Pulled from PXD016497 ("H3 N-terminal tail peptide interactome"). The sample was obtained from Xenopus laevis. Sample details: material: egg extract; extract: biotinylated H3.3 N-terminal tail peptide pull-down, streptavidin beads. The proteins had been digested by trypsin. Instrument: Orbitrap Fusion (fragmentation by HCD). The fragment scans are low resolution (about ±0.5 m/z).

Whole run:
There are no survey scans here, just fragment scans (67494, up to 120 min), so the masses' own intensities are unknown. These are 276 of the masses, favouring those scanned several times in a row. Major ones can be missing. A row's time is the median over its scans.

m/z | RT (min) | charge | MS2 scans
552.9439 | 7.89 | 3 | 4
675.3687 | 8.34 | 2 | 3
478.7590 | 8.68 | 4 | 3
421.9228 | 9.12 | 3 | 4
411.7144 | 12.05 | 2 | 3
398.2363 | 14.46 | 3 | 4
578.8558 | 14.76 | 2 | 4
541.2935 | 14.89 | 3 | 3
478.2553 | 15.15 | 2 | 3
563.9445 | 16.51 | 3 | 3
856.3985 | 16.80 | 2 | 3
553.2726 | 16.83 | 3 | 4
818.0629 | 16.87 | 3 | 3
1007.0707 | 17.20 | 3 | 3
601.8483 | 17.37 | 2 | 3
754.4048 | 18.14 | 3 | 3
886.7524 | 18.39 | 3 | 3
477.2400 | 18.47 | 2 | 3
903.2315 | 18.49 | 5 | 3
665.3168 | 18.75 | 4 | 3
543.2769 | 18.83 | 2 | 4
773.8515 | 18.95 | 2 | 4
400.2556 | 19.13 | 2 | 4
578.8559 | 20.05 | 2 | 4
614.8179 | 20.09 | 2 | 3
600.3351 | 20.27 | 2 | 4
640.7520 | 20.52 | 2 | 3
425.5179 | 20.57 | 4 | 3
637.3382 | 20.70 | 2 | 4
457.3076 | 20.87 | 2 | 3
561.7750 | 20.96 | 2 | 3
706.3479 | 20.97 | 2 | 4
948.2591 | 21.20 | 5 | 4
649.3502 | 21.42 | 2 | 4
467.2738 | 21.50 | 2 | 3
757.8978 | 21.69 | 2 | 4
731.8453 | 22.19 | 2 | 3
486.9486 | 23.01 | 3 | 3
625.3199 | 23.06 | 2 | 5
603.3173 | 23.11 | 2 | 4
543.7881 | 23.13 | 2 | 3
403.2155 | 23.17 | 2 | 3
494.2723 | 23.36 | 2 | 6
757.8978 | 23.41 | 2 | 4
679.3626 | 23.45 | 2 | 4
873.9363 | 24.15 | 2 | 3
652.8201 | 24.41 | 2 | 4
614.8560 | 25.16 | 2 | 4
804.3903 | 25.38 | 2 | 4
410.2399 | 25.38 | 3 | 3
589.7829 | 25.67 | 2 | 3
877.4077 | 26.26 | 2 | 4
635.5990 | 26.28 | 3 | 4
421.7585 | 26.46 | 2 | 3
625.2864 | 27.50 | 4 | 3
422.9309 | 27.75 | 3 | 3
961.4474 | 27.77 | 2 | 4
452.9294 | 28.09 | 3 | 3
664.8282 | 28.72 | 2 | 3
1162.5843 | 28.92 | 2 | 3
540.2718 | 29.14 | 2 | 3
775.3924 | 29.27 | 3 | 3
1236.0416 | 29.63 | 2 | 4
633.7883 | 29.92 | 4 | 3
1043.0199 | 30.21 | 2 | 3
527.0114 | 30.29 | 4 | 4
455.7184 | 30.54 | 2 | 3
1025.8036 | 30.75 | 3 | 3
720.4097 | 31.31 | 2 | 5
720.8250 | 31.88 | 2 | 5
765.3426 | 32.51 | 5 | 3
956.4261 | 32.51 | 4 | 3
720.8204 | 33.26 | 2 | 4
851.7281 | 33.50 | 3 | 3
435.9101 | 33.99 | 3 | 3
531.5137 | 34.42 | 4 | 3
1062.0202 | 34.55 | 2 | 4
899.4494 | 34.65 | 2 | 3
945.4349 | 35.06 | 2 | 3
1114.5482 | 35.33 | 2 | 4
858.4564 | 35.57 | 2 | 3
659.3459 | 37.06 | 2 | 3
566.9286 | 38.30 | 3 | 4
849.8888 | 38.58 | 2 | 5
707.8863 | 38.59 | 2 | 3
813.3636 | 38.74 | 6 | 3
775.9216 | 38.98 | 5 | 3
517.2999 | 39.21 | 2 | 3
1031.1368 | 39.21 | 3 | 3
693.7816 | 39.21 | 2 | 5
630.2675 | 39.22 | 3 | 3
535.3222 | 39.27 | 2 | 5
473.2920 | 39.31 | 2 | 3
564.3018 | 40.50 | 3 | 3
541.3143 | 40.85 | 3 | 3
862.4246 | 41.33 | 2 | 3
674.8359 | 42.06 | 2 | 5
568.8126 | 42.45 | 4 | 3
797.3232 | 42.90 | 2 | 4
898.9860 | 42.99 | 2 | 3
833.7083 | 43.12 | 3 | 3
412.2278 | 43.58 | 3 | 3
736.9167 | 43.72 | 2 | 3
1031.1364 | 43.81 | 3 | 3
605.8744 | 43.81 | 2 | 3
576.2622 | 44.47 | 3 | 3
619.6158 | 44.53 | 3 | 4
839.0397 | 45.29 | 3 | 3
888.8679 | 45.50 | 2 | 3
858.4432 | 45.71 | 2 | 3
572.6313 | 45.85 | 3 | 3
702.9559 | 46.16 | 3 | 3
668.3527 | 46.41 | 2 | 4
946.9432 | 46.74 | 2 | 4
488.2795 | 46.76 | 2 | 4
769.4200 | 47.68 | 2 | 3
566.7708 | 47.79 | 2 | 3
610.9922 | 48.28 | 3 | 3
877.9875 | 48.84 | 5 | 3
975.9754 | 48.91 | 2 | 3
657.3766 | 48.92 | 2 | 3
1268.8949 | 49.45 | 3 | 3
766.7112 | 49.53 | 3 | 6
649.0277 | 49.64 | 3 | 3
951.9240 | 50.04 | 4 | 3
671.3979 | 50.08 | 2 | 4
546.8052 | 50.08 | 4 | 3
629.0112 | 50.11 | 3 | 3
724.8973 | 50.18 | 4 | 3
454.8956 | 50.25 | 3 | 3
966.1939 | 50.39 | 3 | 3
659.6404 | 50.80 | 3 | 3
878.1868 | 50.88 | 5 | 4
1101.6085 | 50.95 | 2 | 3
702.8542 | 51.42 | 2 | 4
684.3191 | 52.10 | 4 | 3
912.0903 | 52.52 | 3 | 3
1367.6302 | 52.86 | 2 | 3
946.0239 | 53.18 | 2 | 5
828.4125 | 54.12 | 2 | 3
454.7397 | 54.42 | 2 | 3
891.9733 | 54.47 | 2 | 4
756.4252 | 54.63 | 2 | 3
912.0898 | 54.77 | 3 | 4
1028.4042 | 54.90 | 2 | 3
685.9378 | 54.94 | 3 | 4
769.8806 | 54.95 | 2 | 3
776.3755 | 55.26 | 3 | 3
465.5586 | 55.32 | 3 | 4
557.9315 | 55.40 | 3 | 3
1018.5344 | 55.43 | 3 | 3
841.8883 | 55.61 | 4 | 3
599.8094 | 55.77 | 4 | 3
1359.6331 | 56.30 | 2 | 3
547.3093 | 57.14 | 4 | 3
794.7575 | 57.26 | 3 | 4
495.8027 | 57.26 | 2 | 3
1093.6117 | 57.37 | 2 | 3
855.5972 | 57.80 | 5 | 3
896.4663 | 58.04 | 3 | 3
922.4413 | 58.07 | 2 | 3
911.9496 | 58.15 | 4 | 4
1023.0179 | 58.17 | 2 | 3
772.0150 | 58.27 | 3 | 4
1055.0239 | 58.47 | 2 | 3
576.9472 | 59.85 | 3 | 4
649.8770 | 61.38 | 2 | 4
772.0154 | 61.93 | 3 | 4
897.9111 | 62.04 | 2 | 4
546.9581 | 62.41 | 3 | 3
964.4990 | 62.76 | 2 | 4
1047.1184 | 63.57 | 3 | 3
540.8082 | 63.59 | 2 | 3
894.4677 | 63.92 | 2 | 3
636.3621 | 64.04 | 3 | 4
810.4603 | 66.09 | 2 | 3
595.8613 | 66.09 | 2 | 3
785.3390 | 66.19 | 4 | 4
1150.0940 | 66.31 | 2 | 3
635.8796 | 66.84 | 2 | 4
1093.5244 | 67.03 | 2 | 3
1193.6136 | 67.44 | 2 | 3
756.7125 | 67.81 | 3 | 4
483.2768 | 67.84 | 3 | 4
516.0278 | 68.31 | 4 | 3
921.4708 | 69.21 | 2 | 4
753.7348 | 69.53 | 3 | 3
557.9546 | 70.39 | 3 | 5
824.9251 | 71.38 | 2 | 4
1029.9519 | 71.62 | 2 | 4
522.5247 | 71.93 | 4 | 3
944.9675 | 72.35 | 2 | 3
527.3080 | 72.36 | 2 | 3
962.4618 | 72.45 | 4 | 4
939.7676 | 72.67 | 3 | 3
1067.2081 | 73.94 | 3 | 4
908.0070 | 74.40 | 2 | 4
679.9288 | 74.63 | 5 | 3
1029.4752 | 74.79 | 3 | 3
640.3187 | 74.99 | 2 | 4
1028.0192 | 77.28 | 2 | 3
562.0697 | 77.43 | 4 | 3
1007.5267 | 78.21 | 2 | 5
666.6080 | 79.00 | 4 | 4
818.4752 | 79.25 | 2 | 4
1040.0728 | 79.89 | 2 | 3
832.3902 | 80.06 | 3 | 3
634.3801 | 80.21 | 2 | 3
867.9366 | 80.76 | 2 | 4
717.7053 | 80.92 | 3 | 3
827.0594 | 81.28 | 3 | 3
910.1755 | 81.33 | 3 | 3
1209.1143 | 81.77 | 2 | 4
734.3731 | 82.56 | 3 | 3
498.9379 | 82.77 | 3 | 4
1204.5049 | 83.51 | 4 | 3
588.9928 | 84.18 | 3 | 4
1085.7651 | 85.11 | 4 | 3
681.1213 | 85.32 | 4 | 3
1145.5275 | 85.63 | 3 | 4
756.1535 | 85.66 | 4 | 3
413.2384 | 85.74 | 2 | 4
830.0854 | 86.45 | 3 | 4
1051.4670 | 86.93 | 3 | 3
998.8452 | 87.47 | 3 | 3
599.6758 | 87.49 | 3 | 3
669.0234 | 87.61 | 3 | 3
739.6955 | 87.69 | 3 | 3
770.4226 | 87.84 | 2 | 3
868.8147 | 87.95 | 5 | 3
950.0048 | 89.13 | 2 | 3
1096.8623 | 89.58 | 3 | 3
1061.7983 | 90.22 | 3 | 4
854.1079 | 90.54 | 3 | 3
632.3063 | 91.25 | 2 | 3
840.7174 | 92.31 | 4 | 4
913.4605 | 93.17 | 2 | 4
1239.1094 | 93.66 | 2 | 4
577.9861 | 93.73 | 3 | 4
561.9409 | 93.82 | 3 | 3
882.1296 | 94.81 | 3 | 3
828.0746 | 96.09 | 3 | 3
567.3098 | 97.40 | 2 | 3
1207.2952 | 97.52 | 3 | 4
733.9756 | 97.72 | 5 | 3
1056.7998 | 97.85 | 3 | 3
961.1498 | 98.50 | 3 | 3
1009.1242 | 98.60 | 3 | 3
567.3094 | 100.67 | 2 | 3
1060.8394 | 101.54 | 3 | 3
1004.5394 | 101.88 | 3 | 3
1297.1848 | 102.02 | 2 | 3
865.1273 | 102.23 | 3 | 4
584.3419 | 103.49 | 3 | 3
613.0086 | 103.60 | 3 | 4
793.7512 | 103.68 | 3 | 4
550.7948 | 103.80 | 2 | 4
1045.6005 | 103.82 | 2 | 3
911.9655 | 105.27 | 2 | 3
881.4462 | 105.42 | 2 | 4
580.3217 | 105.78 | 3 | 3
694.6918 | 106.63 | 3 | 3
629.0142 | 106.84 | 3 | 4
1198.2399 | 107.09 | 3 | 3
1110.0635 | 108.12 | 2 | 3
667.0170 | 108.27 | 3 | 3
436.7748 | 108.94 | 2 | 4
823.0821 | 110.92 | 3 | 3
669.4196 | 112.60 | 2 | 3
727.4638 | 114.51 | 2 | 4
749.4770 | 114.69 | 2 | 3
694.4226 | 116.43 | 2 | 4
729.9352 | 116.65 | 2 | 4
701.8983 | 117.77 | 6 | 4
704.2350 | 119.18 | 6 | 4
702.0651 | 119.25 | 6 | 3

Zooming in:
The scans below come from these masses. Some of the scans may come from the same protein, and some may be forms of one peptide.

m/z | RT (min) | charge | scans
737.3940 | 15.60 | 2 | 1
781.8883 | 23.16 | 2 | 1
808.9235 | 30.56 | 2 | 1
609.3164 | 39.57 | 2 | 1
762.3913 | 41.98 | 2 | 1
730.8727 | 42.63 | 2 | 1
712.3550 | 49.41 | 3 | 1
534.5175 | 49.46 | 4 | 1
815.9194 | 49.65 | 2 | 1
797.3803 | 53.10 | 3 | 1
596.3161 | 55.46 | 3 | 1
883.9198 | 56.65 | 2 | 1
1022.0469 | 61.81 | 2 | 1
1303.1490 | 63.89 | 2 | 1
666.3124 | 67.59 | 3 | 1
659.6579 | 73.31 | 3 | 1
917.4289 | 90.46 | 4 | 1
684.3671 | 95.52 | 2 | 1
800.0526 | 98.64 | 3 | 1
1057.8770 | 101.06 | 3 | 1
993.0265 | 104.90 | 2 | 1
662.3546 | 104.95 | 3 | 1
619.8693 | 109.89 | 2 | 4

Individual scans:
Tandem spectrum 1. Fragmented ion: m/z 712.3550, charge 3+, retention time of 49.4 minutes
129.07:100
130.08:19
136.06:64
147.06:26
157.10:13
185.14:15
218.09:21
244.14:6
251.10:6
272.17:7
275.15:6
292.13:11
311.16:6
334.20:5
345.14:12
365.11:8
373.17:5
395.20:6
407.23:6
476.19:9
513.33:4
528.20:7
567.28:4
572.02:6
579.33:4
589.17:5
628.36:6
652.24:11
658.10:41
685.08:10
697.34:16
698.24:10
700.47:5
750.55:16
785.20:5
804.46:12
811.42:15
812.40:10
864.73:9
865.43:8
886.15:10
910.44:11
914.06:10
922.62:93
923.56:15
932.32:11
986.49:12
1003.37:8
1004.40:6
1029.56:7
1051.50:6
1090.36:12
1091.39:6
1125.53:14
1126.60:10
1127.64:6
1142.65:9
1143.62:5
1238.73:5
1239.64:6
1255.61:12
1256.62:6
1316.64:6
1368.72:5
First choice: YKDNDMIILSREEYFAK - 99%
Protein: Lupus La protein homolog B (ssb-b, P28049)
Fragment assignments: 129.07 y1-H2O+ | 136.06 immonium Y | 147.06 y1+ | 218.09 y2+ | 275.15 b2-NH3+ | 292.13 b2+ | 365.11 y3+ | 407.23 b3+ | 528.20 y4+ | 572.02 y9++ | 628.36 y10++ | 658.10 y16+++ | 685.08 y11++ | 750.55 y12++ | 804.46 b13++ | 864.73 y14++ | 886.15 b14++ | 922.62 y15++ | 1029.56 y8+ | 1125.53 y9-NH3+ | 1126.60 y9-NH3+ isotope | 1142.65 y9+ | 1143.62 y9+ isotope | 1255.61 y10+ | 1256.62 y10+ isotope | 1368.72 y11+

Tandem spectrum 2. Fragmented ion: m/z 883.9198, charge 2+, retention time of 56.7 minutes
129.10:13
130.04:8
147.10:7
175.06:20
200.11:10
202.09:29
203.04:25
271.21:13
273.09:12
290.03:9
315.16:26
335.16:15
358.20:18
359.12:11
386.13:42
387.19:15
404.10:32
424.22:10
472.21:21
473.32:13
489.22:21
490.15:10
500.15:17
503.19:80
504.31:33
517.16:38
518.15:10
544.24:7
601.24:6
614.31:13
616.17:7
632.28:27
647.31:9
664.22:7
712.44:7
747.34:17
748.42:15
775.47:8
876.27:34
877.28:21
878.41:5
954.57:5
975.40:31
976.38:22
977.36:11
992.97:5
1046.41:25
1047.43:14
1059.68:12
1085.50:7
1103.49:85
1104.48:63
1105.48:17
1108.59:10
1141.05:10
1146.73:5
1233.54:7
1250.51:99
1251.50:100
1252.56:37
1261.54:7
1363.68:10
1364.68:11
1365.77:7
First choice: MASNIFGAVEDEPASTK - 99%
Protein: HN1 protein (XELAEV_18044054mg, A0A974H3G8)
Fragment assignments: 129.10 y1-H2O+ | 147.10 y1+ | 175.06 a2+ | 203.04 b2+ | 290.03 b3+ | 335.16 y3+ | 386.13 b4-H2O+ | 387.19 b4-H2O+ isotope | 404.10 b4+ | 489.22 a5+ | 500.15 b5-NH3+ | 503.19 y5+ | 504.31 y5+ isotope | 517.16 b5+ | 518.15 b5+ isotope | 614.31 y6-H2O+ | 632.28 y6+ | 647.31 b6-NH3+ | 664.22 b6+ | 747.34 y7+ | 775.47 b8-NH3+ | 876.27 y8+ | 877.28 y8+ isotope | 975.40 y9+ | 976.38 y9+ isotope | 1046.41 y10+ | 1047.43 y10+ isotope | 1085.50 y11-H2O+ | 1103.49 y11+ | 1104.48 y11+ isotope | 1233.54 y12-NH3+ | 1250.51 y12+ | 1363.68 y13+

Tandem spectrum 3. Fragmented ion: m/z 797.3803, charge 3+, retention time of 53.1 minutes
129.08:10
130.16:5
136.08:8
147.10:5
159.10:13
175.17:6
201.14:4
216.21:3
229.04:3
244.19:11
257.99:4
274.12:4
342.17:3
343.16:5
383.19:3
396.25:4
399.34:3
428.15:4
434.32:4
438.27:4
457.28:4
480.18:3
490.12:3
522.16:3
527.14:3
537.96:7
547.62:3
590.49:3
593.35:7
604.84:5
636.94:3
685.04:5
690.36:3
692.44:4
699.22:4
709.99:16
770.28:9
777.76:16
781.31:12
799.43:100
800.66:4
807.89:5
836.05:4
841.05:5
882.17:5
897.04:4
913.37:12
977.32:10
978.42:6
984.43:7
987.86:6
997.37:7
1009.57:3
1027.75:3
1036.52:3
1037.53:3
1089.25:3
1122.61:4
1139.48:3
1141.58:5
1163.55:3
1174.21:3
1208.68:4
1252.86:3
First choice: no confident match

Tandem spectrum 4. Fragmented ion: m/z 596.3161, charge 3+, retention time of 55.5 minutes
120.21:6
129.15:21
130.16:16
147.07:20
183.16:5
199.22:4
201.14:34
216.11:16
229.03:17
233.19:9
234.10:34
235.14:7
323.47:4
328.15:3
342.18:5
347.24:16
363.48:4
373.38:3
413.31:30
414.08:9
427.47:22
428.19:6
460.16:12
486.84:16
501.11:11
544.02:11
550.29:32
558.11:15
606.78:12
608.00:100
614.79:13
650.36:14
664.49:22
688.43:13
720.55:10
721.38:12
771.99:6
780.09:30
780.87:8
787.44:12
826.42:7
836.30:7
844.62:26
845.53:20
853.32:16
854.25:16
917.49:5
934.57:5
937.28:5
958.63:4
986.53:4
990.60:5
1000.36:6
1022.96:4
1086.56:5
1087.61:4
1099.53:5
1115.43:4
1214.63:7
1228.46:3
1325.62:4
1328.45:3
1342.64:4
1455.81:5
First choice: NSATYYSKGKDLLAQK - 85%
Protein: BAR/IMD domain-containing adapter protein 2 (baiap2.L, A0A8J1LUQ6)
Fragment assignments: 129.15 y1-H2O+ | 147.07 y1+ | 328.15 y3-H2O+ | 363.48 y10+++ | 486.84 b9++ | 501.11 y9++ | 550.29 b10++ | 608.00 b11++ | 721.38 b13++ | 787.44 b7+

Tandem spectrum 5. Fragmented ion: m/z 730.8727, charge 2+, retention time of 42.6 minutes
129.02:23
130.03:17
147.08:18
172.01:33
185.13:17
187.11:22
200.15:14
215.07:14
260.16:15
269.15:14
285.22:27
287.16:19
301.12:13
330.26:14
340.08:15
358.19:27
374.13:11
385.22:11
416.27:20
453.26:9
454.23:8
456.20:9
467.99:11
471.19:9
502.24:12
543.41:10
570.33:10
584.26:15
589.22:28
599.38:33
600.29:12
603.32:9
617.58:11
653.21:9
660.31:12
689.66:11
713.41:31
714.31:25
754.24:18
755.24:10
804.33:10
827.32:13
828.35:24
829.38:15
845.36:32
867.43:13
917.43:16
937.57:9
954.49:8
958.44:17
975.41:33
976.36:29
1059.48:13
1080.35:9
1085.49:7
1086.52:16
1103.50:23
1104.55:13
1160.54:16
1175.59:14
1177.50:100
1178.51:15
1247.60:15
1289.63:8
First choice: ATNAQFDNPEILK - 99%
Protein: Gamma-tubulin complex component 3 homolog (tubgcp3, O73787)
Fragment assignments: 129.02 y1-H2O+ | 147.08 y1+ | 260.16 y2+ | 269.15 b3-H2O+ | 287.16 b3+ | 330.26 a4+ | 340.08 b4-H2O+ | 358.19 b4+ | 502.24 y4+ | 599.38 y5+ | 600.29 y5+ isotope | 713.41 y6+ | 828.35 y7+ | 829.38 y7+ isotope | 845.36 b8-NH3+ | 958.44 y8-NH3+ | 975.41 y8+ | 1085.49 y9-H2O+ | 1086.52 y9-NH3+ | 1103.50 y9+ | 1104.55 y9+ isotope

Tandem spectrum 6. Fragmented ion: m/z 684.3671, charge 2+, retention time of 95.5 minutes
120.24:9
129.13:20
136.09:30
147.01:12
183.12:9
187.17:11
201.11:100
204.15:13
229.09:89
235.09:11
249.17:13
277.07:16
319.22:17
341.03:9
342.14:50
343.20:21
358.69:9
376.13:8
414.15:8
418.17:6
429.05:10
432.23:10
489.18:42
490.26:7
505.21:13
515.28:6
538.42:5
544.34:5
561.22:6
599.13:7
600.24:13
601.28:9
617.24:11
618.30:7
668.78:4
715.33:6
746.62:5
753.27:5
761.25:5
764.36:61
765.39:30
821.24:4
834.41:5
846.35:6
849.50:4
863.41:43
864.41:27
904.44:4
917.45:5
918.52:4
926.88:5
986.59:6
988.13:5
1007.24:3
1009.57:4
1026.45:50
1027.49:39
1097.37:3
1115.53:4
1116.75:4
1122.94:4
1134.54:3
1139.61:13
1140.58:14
First choice: DLLYVFQGIDGK - 99%
Protein: Gamma-tubulin complex component 3 homolog (tubgcp3, O73787)
Fragment assignments: 129.13 y1-H2O+ | 136.09 immonium Y | 147.01 y1+ | 201.11 a2+ | 204.15 y2+ | 229.09 b2+ | 319.22 y3+ | 342.14 b3+ | 414.15 y4-H2O+ | 432.23 y4+ | 489.18 y5+ | 490.26 y5+ isotope | 505.21 b4+ | 600.24 y6-NH3+ | 617.24 y6+ | 764.36 y7+ | 765.39 y7+ isotope | 846.35 y8-NH3+ | 863.41 y8+ | 864.41 y8+ isotope | 1026.45 y9+ | 1027.49 y9+ isotope | 1139.61 y10+

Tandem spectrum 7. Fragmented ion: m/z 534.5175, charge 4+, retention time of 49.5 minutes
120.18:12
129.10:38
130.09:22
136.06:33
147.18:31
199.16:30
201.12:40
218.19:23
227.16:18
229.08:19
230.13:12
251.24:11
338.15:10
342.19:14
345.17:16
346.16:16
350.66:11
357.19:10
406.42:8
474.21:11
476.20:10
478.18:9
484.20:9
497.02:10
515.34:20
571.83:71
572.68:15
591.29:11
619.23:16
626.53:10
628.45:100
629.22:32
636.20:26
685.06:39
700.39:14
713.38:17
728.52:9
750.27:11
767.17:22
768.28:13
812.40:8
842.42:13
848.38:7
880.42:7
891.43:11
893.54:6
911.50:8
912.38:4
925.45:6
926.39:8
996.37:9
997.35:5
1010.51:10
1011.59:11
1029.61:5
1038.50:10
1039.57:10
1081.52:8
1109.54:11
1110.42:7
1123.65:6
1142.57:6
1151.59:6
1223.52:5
The same neutral mass as scan 1, at another charge and at about the same time. Shared peaks include scan 1's y1+, y2+, y8+, y9+, y9++, y10++ and y11++.
First choice: YKDNDMIILSREEYFAK - 99%
Protein: Lupus La protein homolog B (ssb-b, P28049)
Fragment assignments: 120.18 immonium F | 129.10 y1-H2O+ | 136.06 immonium Y | 147.18 y1+ | 201.12 y2-NH3+ | 218.19 y2+ | 515.34 y8++ | 571.83 y9++ | 591.29 b14+++ | 619.23 b5-NH3+ or y10-H2O++ | 628.45 y10++ | 636.20 b5+ | 685.06 y11++ | 750.27 b6-NH3+ or y12++ | 767.17 b6+ | 768.28 b6+ isotope | 880.42 b7+ | 925.45 y7-NH3+ | 1029.61 y8+ | 1142.57 y9+

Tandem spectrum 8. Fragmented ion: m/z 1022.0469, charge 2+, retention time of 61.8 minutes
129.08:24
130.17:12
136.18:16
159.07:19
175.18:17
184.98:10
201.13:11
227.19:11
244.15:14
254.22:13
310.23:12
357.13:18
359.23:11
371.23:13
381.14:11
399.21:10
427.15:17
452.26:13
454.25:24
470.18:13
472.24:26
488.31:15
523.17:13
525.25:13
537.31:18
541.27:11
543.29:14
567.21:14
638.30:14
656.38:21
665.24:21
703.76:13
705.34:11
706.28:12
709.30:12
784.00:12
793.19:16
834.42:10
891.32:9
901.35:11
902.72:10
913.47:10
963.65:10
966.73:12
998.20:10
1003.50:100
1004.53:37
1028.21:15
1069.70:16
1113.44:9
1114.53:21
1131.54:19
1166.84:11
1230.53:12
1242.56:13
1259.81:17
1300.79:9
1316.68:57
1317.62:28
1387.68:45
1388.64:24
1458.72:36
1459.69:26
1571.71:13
First choice: LAWTLAAGQQPLQQSTTTK - 99%
Protein: a variant or close relative of Gamma-tubulin complex component 3 homolog (tubgcp3, O73787)
Fragment assignments: 129.08 y1-H2O+ | 159.07 immonium W | 184.98 b2+ | 371.23 b3+ | 454.25 b4-H2O+ | 472.24 b4+ | 537.31 y5+ | 567.21 b5-H2O+ | 638.30 b6-H2O+ | 656.38 b6+ | 665.24 y6+ | 709.30 b7-H2O+ | 1003.50 y9+ | 1004.53 y9+ isotope | 1114.53 y10-NH3+ | 1131.54 y10+ | 1242.56 y11-NH3+ | 1316.68 y12+ | 1317.62 y12+ isotope | 1387.68 y13+ | 1388.64 y13+ isotope | 1458.72 y14+ | 1459.69 y14+ isotope | 1571.71 y15+

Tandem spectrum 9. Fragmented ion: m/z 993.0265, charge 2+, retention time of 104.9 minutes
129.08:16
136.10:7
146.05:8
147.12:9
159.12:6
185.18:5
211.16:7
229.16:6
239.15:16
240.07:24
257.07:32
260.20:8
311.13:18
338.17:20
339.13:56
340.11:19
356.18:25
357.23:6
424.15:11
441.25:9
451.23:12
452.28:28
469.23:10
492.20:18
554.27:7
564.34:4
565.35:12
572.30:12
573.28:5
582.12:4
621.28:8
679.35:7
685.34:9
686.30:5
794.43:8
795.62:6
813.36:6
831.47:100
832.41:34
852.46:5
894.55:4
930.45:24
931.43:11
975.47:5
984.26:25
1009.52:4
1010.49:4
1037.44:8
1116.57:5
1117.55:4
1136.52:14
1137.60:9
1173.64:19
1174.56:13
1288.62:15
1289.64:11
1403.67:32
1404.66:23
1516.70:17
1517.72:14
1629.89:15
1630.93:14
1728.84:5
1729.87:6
First choice: QQVLLDDGWVPLETMIK - 99%
Protein: Lupus La protein homolog B (ssb-b, P28049) (or a close relative)
Fragment assignments: 129.08 y1-H2O+ | 147.12 y1+ | 159.12 immonium W | 229.16 a2+ | 239.15 b2-H2O+ | 240.07 b2-NH3+ | 257.07 b2+ | 260.20 y2+ | 338.17 b3-H2O+ | 339.13 b3-NH3+ | 356.18 b3+ | 357.23 b3+ isotope | 441.25 a4+ | 451.23 b4-H2O+ | 452.28 b4-NH3+ | 469.23 b4+ | 492.20 y4+ | 554.27 a5+ | 564.34 b5-H2O+ | 565.35 b5-NH3+ | 621.28 y5+ | 679.35 b6-H2O+ | 794.43 b7-H2O+ | 813.36 y7-H2O+ | 831.47 y7+ | 832.41 y7+ isotope | 852.46 b8-NH3+ | 930.45 y8+ | 931.43 y8+ isotope | 984.26 precursor-H2O++ | 1037.44 b9-H2O+ | 1116.57 y9+ | 1136.52 b10-H2O+ | 1137.60 b10-H2O+ isotope | 1173.64 y10+ | 1174.56 y10+ isotope | 1288.62 y11+ | 1289.64 y11+ isotope | 1403.67 y12+ | 1404.66 y12+ isotope | 1516.70 y13+ | 1517.72 y13+ isotope | 1629.89 y14+ | 1630.93 y14+ isotope | 1728.84 y15+ | 1729.87 y15+ isotope

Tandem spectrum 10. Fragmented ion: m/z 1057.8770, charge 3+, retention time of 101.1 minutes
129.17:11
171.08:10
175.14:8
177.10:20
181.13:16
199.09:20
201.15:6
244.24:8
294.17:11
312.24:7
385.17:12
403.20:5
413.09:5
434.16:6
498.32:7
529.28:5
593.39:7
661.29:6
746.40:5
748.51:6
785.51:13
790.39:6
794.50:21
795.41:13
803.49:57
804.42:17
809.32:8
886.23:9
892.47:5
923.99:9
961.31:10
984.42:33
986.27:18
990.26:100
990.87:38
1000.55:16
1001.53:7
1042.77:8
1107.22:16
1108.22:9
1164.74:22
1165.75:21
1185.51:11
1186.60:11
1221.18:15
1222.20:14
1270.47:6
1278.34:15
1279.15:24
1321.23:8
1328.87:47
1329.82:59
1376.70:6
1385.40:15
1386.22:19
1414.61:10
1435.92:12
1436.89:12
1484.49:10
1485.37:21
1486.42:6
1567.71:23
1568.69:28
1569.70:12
First choice: GFPTITNLDEIKEWLNDKGPIENIQMR - 99%
Protein: Lupus La protein homolog B (ssb-b, P28049)
Fragment assignments: 175.14 y1+ | 177.10 a2+ | 385.17 b4-H2O+ | 403.20 b4+ | 434.16 y3+ | 498.32 b5-H2O+ | 593.39 y10++ | 661.29 y5+ | 790.39 y6+ | 886.23 y22+++ | 923.99 y23+++ | 986.27 y16++ | 990.26 y25+++ | 1000.55 y8+ | 1001.53 y8+ isotope | 1042.77 y17++ | 1107.22 y18++ | 1164.74 y19++ | 1185.51 y10+ | 1221.18 y20++ | 1278.34 y21++ | 1328.87 y22++ | 1329.82 b12+ | 1385.40 y23++ | 1414.61 y12+ | 1435.92 y24++ | 1484.49 y25++

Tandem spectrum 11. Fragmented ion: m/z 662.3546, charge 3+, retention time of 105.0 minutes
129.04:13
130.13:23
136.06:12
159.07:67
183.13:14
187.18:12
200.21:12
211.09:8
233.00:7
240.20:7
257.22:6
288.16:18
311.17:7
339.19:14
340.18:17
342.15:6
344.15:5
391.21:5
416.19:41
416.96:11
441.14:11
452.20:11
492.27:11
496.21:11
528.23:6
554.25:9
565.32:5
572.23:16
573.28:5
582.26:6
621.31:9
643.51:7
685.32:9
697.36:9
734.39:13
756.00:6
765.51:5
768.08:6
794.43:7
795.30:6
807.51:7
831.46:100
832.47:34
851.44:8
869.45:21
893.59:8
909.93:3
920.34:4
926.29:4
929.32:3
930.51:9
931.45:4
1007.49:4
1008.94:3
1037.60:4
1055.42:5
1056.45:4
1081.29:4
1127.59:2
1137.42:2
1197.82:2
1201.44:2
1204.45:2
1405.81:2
The same neutral mass as scan 9, in a different charge state and at about the same time. Shared peaks include scan 9's b2+, y4+, y5+, y7+ and y8+.
First choice: QQVLLDDGWVPLETMIK - 99%
Protein: Lupus La protein homolog B (ssb-b, P28049) (or a close relative)
Fragment assignments: 129.04 y1-H2O+ or b2++ | 130.13 y1-NH3+ | 159.07 immonium W | 257.22 b2+ | 311.17 y5++ | 339.19 b3-NH3+ | 391.21 y3+ | 416.19 y7++ | 452.20 b4-NH3+ | 492.27 y4+ | 528.23 b9++ | 554.25 a5+ | 565.32 b5-NH3+ | 582.26 b5+ | 621.31 y5+ | 697.36 b6+ | 734.39 y6+ | 794.43 b7-H2O+ | 831.46 y7+ | 832.47 y7+ isotope | 851.44 b8-H2O+ | 869.45 b8+ | 930.51 y8+ | 931.45 y8+ isotope | 1055.42 b9+ | 1056.45 b9+ isotope

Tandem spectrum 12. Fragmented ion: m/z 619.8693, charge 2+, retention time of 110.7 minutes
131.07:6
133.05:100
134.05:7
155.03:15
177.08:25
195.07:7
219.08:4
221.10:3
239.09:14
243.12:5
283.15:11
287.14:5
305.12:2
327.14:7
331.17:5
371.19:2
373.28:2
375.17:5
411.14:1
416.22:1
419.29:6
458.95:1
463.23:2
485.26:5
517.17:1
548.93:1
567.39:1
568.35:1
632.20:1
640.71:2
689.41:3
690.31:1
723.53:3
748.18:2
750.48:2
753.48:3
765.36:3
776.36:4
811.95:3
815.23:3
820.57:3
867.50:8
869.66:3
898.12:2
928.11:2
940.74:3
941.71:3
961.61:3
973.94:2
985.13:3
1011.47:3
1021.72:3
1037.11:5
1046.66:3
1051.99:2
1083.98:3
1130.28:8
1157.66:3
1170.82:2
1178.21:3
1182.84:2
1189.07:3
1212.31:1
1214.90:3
First choice: not identified

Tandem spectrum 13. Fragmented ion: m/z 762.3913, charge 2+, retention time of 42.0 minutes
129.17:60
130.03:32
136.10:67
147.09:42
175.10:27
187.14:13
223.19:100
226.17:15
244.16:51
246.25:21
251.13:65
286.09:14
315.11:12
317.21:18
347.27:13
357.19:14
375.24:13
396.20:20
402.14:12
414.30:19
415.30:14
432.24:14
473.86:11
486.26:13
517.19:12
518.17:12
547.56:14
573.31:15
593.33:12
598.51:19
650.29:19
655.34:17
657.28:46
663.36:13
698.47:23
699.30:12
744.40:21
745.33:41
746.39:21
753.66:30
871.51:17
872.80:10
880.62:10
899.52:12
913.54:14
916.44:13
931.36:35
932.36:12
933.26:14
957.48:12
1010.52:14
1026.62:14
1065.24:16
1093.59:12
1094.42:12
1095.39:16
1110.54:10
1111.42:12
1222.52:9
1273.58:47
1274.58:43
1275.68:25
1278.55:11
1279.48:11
First choice: HIYTDSVDYIAVK - 99%
Protein: ATP-dependent DNA helicase Q4 (XELAEV_18011184mg, A0A974DM45)
Fragment assignments: 129.17 y1-H2O+ | 136.10 immonium Y | 147.09 y1+ | 223.19 a2+ | 246.25 y2+ | 251.13 b2+ | 317.21 y3+ | 396.20 b3-H2O+ | 414.30 b3+ | 593.33 y5+ | 753.66 precursor-H2O++ | 931.36 b8+ | 932.36 b8+ isotope | 1110.54 y10+ | 1273.58 y11+ | 1274.58 y11+ isotope | 1278.55 b11+

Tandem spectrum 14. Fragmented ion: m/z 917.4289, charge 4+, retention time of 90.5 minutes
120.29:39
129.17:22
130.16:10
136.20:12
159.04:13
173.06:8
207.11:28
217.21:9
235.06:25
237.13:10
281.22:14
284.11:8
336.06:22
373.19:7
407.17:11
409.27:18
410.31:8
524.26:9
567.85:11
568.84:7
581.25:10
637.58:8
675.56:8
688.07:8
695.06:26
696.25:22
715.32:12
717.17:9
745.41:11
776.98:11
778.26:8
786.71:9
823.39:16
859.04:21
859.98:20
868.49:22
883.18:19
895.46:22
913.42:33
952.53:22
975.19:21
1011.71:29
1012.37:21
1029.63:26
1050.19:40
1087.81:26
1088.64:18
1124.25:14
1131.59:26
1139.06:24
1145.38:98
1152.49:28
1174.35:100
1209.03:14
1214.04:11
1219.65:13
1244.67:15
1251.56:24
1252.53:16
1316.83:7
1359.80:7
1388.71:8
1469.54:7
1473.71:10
First choice: FSGDLDNMTSREDLHALFQTHGEIEWIDFSR - 99%
Protein: Lupus La protein homolog B (ssb-b, P28049)
Fragment assignments: 120.29 immonium F | 159.04 immonium W | 207.11 a2+ | 217.21 b2-H2O+ | 235.06 b2+ | 407.17 b4+ | 409.27 y3+ | 524.26 y4+ | 695.06 y11++ | 745.41 y12++ | 823.39 y6+ | 883.18 y14++ | 895.46 b16++ | 952.53 y7+ | 975.19 y16++ | 1011.71 y25+++ | 1050.19 y26+++ | 1087.81 y27+++ | 1174.35 y30+++ | 1209.03 b21++ | 1251.56 y10+ | 1252.53 y10+ isotope | 1388.71 y11+

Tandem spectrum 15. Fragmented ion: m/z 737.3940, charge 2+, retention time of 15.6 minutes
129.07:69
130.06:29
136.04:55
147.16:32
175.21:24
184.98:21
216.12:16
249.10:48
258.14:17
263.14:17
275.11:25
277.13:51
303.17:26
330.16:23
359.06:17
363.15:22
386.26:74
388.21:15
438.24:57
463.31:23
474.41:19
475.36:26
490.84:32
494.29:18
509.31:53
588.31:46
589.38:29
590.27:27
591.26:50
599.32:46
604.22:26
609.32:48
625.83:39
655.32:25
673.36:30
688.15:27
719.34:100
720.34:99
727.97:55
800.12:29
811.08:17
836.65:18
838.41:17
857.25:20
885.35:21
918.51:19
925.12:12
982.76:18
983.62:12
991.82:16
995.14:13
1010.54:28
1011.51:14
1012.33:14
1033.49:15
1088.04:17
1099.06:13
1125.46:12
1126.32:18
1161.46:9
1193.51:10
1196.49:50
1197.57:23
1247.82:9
First choice: unassigned

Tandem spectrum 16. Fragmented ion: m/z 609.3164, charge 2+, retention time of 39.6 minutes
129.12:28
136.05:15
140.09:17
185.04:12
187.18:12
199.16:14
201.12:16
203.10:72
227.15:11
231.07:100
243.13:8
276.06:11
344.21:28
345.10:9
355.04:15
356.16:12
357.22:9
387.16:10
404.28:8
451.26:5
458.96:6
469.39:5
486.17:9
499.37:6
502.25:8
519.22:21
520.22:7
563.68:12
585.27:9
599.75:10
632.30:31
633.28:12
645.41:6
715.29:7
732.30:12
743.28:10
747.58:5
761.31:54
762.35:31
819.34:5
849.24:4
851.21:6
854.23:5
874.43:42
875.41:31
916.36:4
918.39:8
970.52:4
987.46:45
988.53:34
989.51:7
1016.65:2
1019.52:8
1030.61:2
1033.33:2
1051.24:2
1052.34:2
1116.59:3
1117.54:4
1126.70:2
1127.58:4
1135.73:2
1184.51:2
First choice: TELLEINEEK - 99%
Protein: Lupus La protein homolog B (ssb-b, P28049) (or a close relative)
Fragment assignments: 129.12 y1-H2O+ | 203.10 a2+ | 231.07 b2+ | 276.06 y2+ | 344.21 b3+ | 387.16 y3-H2O+ | 502.25 y4-NH3+ | 519.22 y4+ | 520.22 y4+ isotope | 632.30 y5+ | 633.28 y5+ isotope | 743.28 y6-H2O+ | 761.31 y6+ | 762.35 y6+ isotope | 874.43 y7+ | 970.52 y8-NH3+ | 987.46 y8+ | 988.53 y8+ isotope | 1116.59 y9+

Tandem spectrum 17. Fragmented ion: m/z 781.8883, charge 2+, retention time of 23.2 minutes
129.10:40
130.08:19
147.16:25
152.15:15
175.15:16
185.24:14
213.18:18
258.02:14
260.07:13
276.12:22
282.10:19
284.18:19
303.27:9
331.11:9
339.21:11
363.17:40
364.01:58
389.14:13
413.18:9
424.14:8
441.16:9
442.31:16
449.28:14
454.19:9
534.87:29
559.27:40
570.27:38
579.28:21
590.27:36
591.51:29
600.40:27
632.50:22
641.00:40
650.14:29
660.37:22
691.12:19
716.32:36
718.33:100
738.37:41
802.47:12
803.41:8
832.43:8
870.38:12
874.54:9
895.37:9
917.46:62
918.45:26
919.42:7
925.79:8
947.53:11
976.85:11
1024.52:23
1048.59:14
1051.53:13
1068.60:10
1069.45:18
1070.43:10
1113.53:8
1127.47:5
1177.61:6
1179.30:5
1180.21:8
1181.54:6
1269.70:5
First choice: ALPGFSDDNAQWLK with an M+1 precursor - 80%; else QQPSEVYDTPSALK - 15%
Another sequence also explains some of the peaks.
Fragment assignments, taking the likeliest candidate: 129.10 y1-H2O+ | 147.16 y1+ | 185.24 b2+ | 260.07 y2+ | 282.10 b3+ | 339.21 b4+ | 641.00 y11++ | 874.54 y7+ | 917.46 b9+ | 918.45 b9+ isotope

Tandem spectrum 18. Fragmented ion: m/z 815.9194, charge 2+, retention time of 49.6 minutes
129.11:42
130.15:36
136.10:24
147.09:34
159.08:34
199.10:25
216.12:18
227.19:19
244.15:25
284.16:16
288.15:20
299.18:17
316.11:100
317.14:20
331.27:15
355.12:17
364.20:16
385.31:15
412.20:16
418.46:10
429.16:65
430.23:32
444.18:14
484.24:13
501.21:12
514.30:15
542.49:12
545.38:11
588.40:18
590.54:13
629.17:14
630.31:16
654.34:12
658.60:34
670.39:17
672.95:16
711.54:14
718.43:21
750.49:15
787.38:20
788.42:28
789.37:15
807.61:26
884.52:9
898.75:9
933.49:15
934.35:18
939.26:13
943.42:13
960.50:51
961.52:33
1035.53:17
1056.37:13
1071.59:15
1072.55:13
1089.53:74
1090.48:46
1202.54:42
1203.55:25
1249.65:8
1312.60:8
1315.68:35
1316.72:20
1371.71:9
First choice: WELIEGDAEKEALK - 99%
Protein: Lupus La protein homolog B (ssb-b, P28049)
Fragment assignments: 129.11 y1-H2O+ | 147.09 y1+ | 288.15 a2+ | 316.11 b2+ | 331.27 y3+ | 429.16 b3+ | 514.30 a4+ | 545.38 y10++ | 588.40 y5+ | 658.60 y12++ | 788.42 y7+ | 789.37 y7+ isotope | 943.42 y9-NH3+ | 960.50 y9+ | 961.52 y9+ isotope | 1089.53 y10+ | 1090.48 y10+ isotope | 1202.54 y11+ | 1203.55 y11+ isotope | 1315.68 y12+ | 1316.72 y12+ isotope | 1371.71 b12+

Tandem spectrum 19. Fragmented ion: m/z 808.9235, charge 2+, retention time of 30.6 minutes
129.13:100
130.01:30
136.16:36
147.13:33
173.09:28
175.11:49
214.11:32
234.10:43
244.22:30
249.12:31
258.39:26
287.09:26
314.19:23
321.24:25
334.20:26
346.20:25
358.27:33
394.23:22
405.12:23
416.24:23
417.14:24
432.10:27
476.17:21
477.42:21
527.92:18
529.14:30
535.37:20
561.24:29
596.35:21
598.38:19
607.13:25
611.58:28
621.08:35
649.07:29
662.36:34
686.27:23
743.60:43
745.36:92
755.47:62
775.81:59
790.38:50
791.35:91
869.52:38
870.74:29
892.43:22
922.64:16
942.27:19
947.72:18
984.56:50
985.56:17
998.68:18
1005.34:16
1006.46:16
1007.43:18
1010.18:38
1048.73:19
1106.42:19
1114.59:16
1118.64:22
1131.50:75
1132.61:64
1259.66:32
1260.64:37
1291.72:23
Compared with scan 5, the neutral mass is about 156.10 Da heavier. The peaks in common include scan 5's b3+ and b4+. Shifted by that mass: that scan's y2+ to 416.24 (y3+ here), y5+ to 755.47 (y6+ here), y6+ to 869.52 (y7+ here), y7+ to 984.56 (y8+ here), y8+ to 1131.50 (y9+ here).
First choice: ATNAQFDNPEILKR - 99%
Protein: Gamma-tubulin complex component 3 homolog (tubgcp3, O73787)
Fragment assignments: 173.09 b2+ | 175.11 y1+ | 287.09 b3+ | 358.27 b4+ | 416.24 y3+ | 755.47 y6+ | 869.52 y7+ | 984.56 y8+ | 985.56 y8+ isotope | 1114.59 y9-NH3+ | 1131.50 y9+ | 1132.61 y9+ isotope | 1259.66 y10+

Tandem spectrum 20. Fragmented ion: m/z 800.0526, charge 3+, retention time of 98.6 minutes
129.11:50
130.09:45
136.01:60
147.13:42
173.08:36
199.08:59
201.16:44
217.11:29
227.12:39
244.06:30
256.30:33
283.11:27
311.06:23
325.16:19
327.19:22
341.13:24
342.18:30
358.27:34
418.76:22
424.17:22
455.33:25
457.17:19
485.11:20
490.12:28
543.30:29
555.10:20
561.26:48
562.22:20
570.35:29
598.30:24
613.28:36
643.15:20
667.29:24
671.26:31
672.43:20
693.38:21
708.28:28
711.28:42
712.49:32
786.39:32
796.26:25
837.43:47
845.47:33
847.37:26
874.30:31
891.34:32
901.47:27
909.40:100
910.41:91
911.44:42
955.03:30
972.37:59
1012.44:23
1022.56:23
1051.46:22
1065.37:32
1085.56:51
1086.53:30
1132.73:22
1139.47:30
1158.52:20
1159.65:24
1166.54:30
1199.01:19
First choice: SAESPKDAADLFTDLENAFQTK - 90%
Protein: a variant or close relative of Gamma-tubulin complex component 3 homolog (tubgcp3, O73787)
Fragment assignments: 129.11 y1-H2O+ | 147.13 y1+ | 358.27 b7++ | 543.30 b11++ | 643.15 y17+++ | 667.29 b13++ | 708.28 y6+ | 786.39 b8+ | 837.43 y7+ | 972.37 b10+ | 1012.44 y18++ or b19++ | 1085.56 b11+ | 1086.53 b11+ isotope | 1166.54 y10+

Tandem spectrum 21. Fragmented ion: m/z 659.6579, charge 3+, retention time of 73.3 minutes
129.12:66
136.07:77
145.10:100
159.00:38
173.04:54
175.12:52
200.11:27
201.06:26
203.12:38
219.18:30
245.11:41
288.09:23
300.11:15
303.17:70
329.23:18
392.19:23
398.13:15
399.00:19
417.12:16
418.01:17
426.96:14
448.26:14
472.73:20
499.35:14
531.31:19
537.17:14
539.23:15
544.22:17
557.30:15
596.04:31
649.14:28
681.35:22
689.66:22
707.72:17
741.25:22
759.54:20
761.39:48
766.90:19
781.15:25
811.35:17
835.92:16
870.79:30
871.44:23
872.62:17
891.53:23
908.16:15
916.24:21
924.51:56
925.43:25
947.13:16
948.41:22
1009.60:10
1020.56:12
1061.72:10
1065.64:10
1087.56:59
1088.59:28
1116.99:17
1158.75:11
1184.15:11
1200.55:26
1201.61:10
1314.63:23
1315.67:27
First choice: TADEFVNLYYETIDKR - 99%
Protein: NTF2-related export protein (XELAEV_18017508mg, A0A974HSX5)
Fragment assignments: 136.07 immonium Y | 145.10 a2+ | 173.04 b2+ | 175.12 y1+ | 288.09 b3+ | 303.17 y2+ | 417.12 b4+ | 531.31 y4+ | 544.22 y8++ | 707.72 y11++ | 761.39 y6+ | 781.15 y12++ | 924.51 y7+ | 925.43 y7+ isotope | 1087.56 y8+ | 1088.59 y8+ isotope | 1200.55 y9+ | 1201.61 y9+ isotope | 1314.63 y10+

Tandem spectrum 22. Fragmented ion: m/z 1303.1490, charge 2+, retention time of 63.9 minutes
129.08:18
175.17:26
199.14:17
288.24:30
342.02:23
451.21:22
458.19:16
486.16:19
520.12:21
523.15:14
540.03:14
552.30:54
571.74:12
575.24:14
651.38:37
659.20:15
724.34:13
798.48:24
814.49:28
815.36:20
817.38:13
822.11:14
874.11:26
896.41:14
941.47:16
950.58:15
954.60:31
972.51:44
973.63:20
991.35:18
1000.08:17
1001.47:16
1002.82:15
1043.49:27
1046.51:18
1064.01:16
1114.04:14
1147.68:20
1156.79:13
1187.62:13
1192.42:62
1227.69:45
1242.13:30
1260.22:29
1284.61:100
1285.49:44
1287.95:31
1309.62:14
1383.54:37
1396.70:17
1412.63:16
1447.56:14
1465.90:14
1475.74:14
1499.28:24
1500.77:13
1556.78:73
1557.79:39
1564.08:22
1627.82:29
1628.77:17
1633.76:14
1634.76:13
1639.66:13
First choice: VVINNSTSYAGSQGPSASAYVTYIR - 99%
Protein: CCR4-NOT transcription complex subunit 4 (cnot4.S, A0A8J0UT08)
Fragment assignments: 175.17 y1+ | 199.14 b2+ | 288.24 y2+ | 451.21 y3+ | 552.30 y4+ | 651.38 y5+ | 798.48 b8-NH3+ | 814.49 y6+ | 950.58 a9+ | 972.51 y8+ | 973.63 y8+ isotope | 1043.49 y9+ | 1147.68 y22++ | 1227.69 y11+ | 1284.61 y12+ | 1285.49 y12+ isotope | 1412.63 y13+ | 1475.74 b15+ | 1556.78 y15+ | 1557.79 y15+ isotope | 1627.82 y16+ | 1628.77 y16+ isotope | 1633.76 b17+ | 1634.76 b17+ isotope

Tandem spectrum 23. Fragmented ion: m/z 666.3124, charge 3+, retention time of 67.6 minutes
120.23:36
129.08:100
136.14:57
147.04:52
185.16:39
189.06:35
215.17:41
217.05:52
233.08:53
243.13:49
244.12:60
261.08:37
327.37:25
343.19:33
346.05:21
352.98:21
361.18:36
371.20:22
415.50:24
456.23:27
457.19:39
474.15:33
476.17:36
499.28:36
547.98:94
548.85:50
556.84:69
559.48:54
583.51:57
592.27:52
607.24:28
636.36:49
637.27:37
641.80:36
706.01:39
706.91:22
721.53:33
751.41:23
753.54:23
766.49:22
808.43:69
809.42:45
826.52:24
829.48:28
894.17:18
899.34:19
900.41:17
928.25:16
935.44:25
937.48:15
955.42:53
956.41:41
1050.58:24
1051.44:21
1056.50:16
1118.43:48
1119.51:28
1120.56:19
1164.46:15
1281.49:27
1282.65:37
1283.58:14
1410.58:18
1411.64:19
First choice: ICEQIEYYFGDHNLPR - 99%
Protein: Lupus La protein homolog B (ssb-b, P28049) (or a close relative)
Fragment assignments: 120.23 immonium F | 136.14 immonium Y | 189.06 a2+ | 217.05 b2+ | 346.05 b3+ | 456.23 b4-H2O+ | 474.15 b4+ | 499.28 y4+ | 636.36 y5+ | 641.80 y10++ | 706.01 y11++ | 751.41 y6+ | 753.54 y12-H2O++ | 808.43 y7+ | 809.42 y7+ isotope | 826.52 y13++ | 955.42 y8+ | 956.41 y8+ isotope | 1118.43 y9+ | 1119.51 y9+ isotope | 1281.49 y10+ | 1410.58 y11+ | 1411.64 y11+ isotope

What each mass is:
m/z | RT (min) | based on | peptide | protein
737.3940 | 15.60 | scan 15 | unlabelled | -
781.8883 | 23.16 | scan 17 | ALPGFSDDNAQWLK with an M+1 precursor (uncertain) | -
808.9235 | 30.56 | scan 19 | ATNAQFDNPEILKR | tubgcp3
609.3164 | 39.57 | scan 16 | TELLEINEEK | ssb-b (or a close relative)
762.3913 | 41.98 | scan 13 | HIYTDSVDYIAVK | ATP-dependent DNA helicase Q4 (A0A974DM45)
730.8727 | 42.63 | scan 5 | ATNAQFDNPEILK | tubgcp3
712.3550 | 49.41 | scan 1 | YKDNDMIILSREEYFAK | ssb-b
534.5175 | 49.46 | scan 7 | YKDNDMIILSREEYFAK | ssb-b
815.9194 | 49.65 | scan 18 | WELIEGDAEKEALK | ssb-b
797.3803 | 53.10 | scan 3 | unlabelled | -
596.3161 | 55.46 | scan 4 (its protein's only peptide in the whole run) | NSATYYSKGKDLLAQK | baiap2.L (rests on one peptide)
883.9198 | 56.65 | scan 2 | MASNIFGAVEDEPASTK | HN1 protein (A0A974H3G8)
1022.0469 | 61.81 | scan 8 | LAWTLAAGQQPLQQSTTTK | a variant or close relative of tubgcp3
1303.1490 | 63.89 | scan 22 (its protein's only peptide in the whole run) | VVINNSTSYAGSQGPSASAYVTYIR | cnot4.S (rests on one peptide)
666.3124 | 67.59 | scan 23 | ICEQIEYYFGDHNLPR | ssb-b (or a close relative)
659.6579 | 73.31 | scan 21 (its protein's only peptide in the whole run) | TADEFVNLYYETIDKR | NTF2-related export protein (A0A974HSX5) (rests on one peptide)
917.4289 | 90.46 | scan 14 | FSGDLDNMTSREDLHALFQTHGEIEWIDFSR | ssb-b
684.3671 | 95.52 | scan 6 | DLLYVFQGIDGK | tubgcp3
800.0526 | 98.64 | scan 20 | SAESPKDAADLFTDLENAFQTK | a variant or close relative of tubgcp3
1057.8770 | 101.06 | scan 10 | GFPTITNLDEIKEWLNDKGPIENIQMR | ssb-b
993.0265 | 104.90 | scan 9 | QQVLLDDGWVPLETMIK | ssb-b (or a close relative)
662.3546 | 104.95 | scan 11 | QQVLLDDGWVPLETMIK | ssb-b (or a close relative)
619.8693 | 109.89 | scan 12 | unlabelled | -

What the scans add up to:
- Scans 1, 7, 9, 10, 11, 14, 16, 18 and 23: 7 peptides of Lupus La protein homolog B (ssb-b, P28049). These scans cover residues 16-31, 37-53, 76-85, 116-142, 174-190, 235-265 and 302-315 of its 427 residues. 3 of the peptides could also come from a close relative.
- Scans 5, 6, 8, 19 and 20: 5 peptides of Gamma-tubulin complex component 3 homolog (tubgcp3, O73787) or of its close relatives.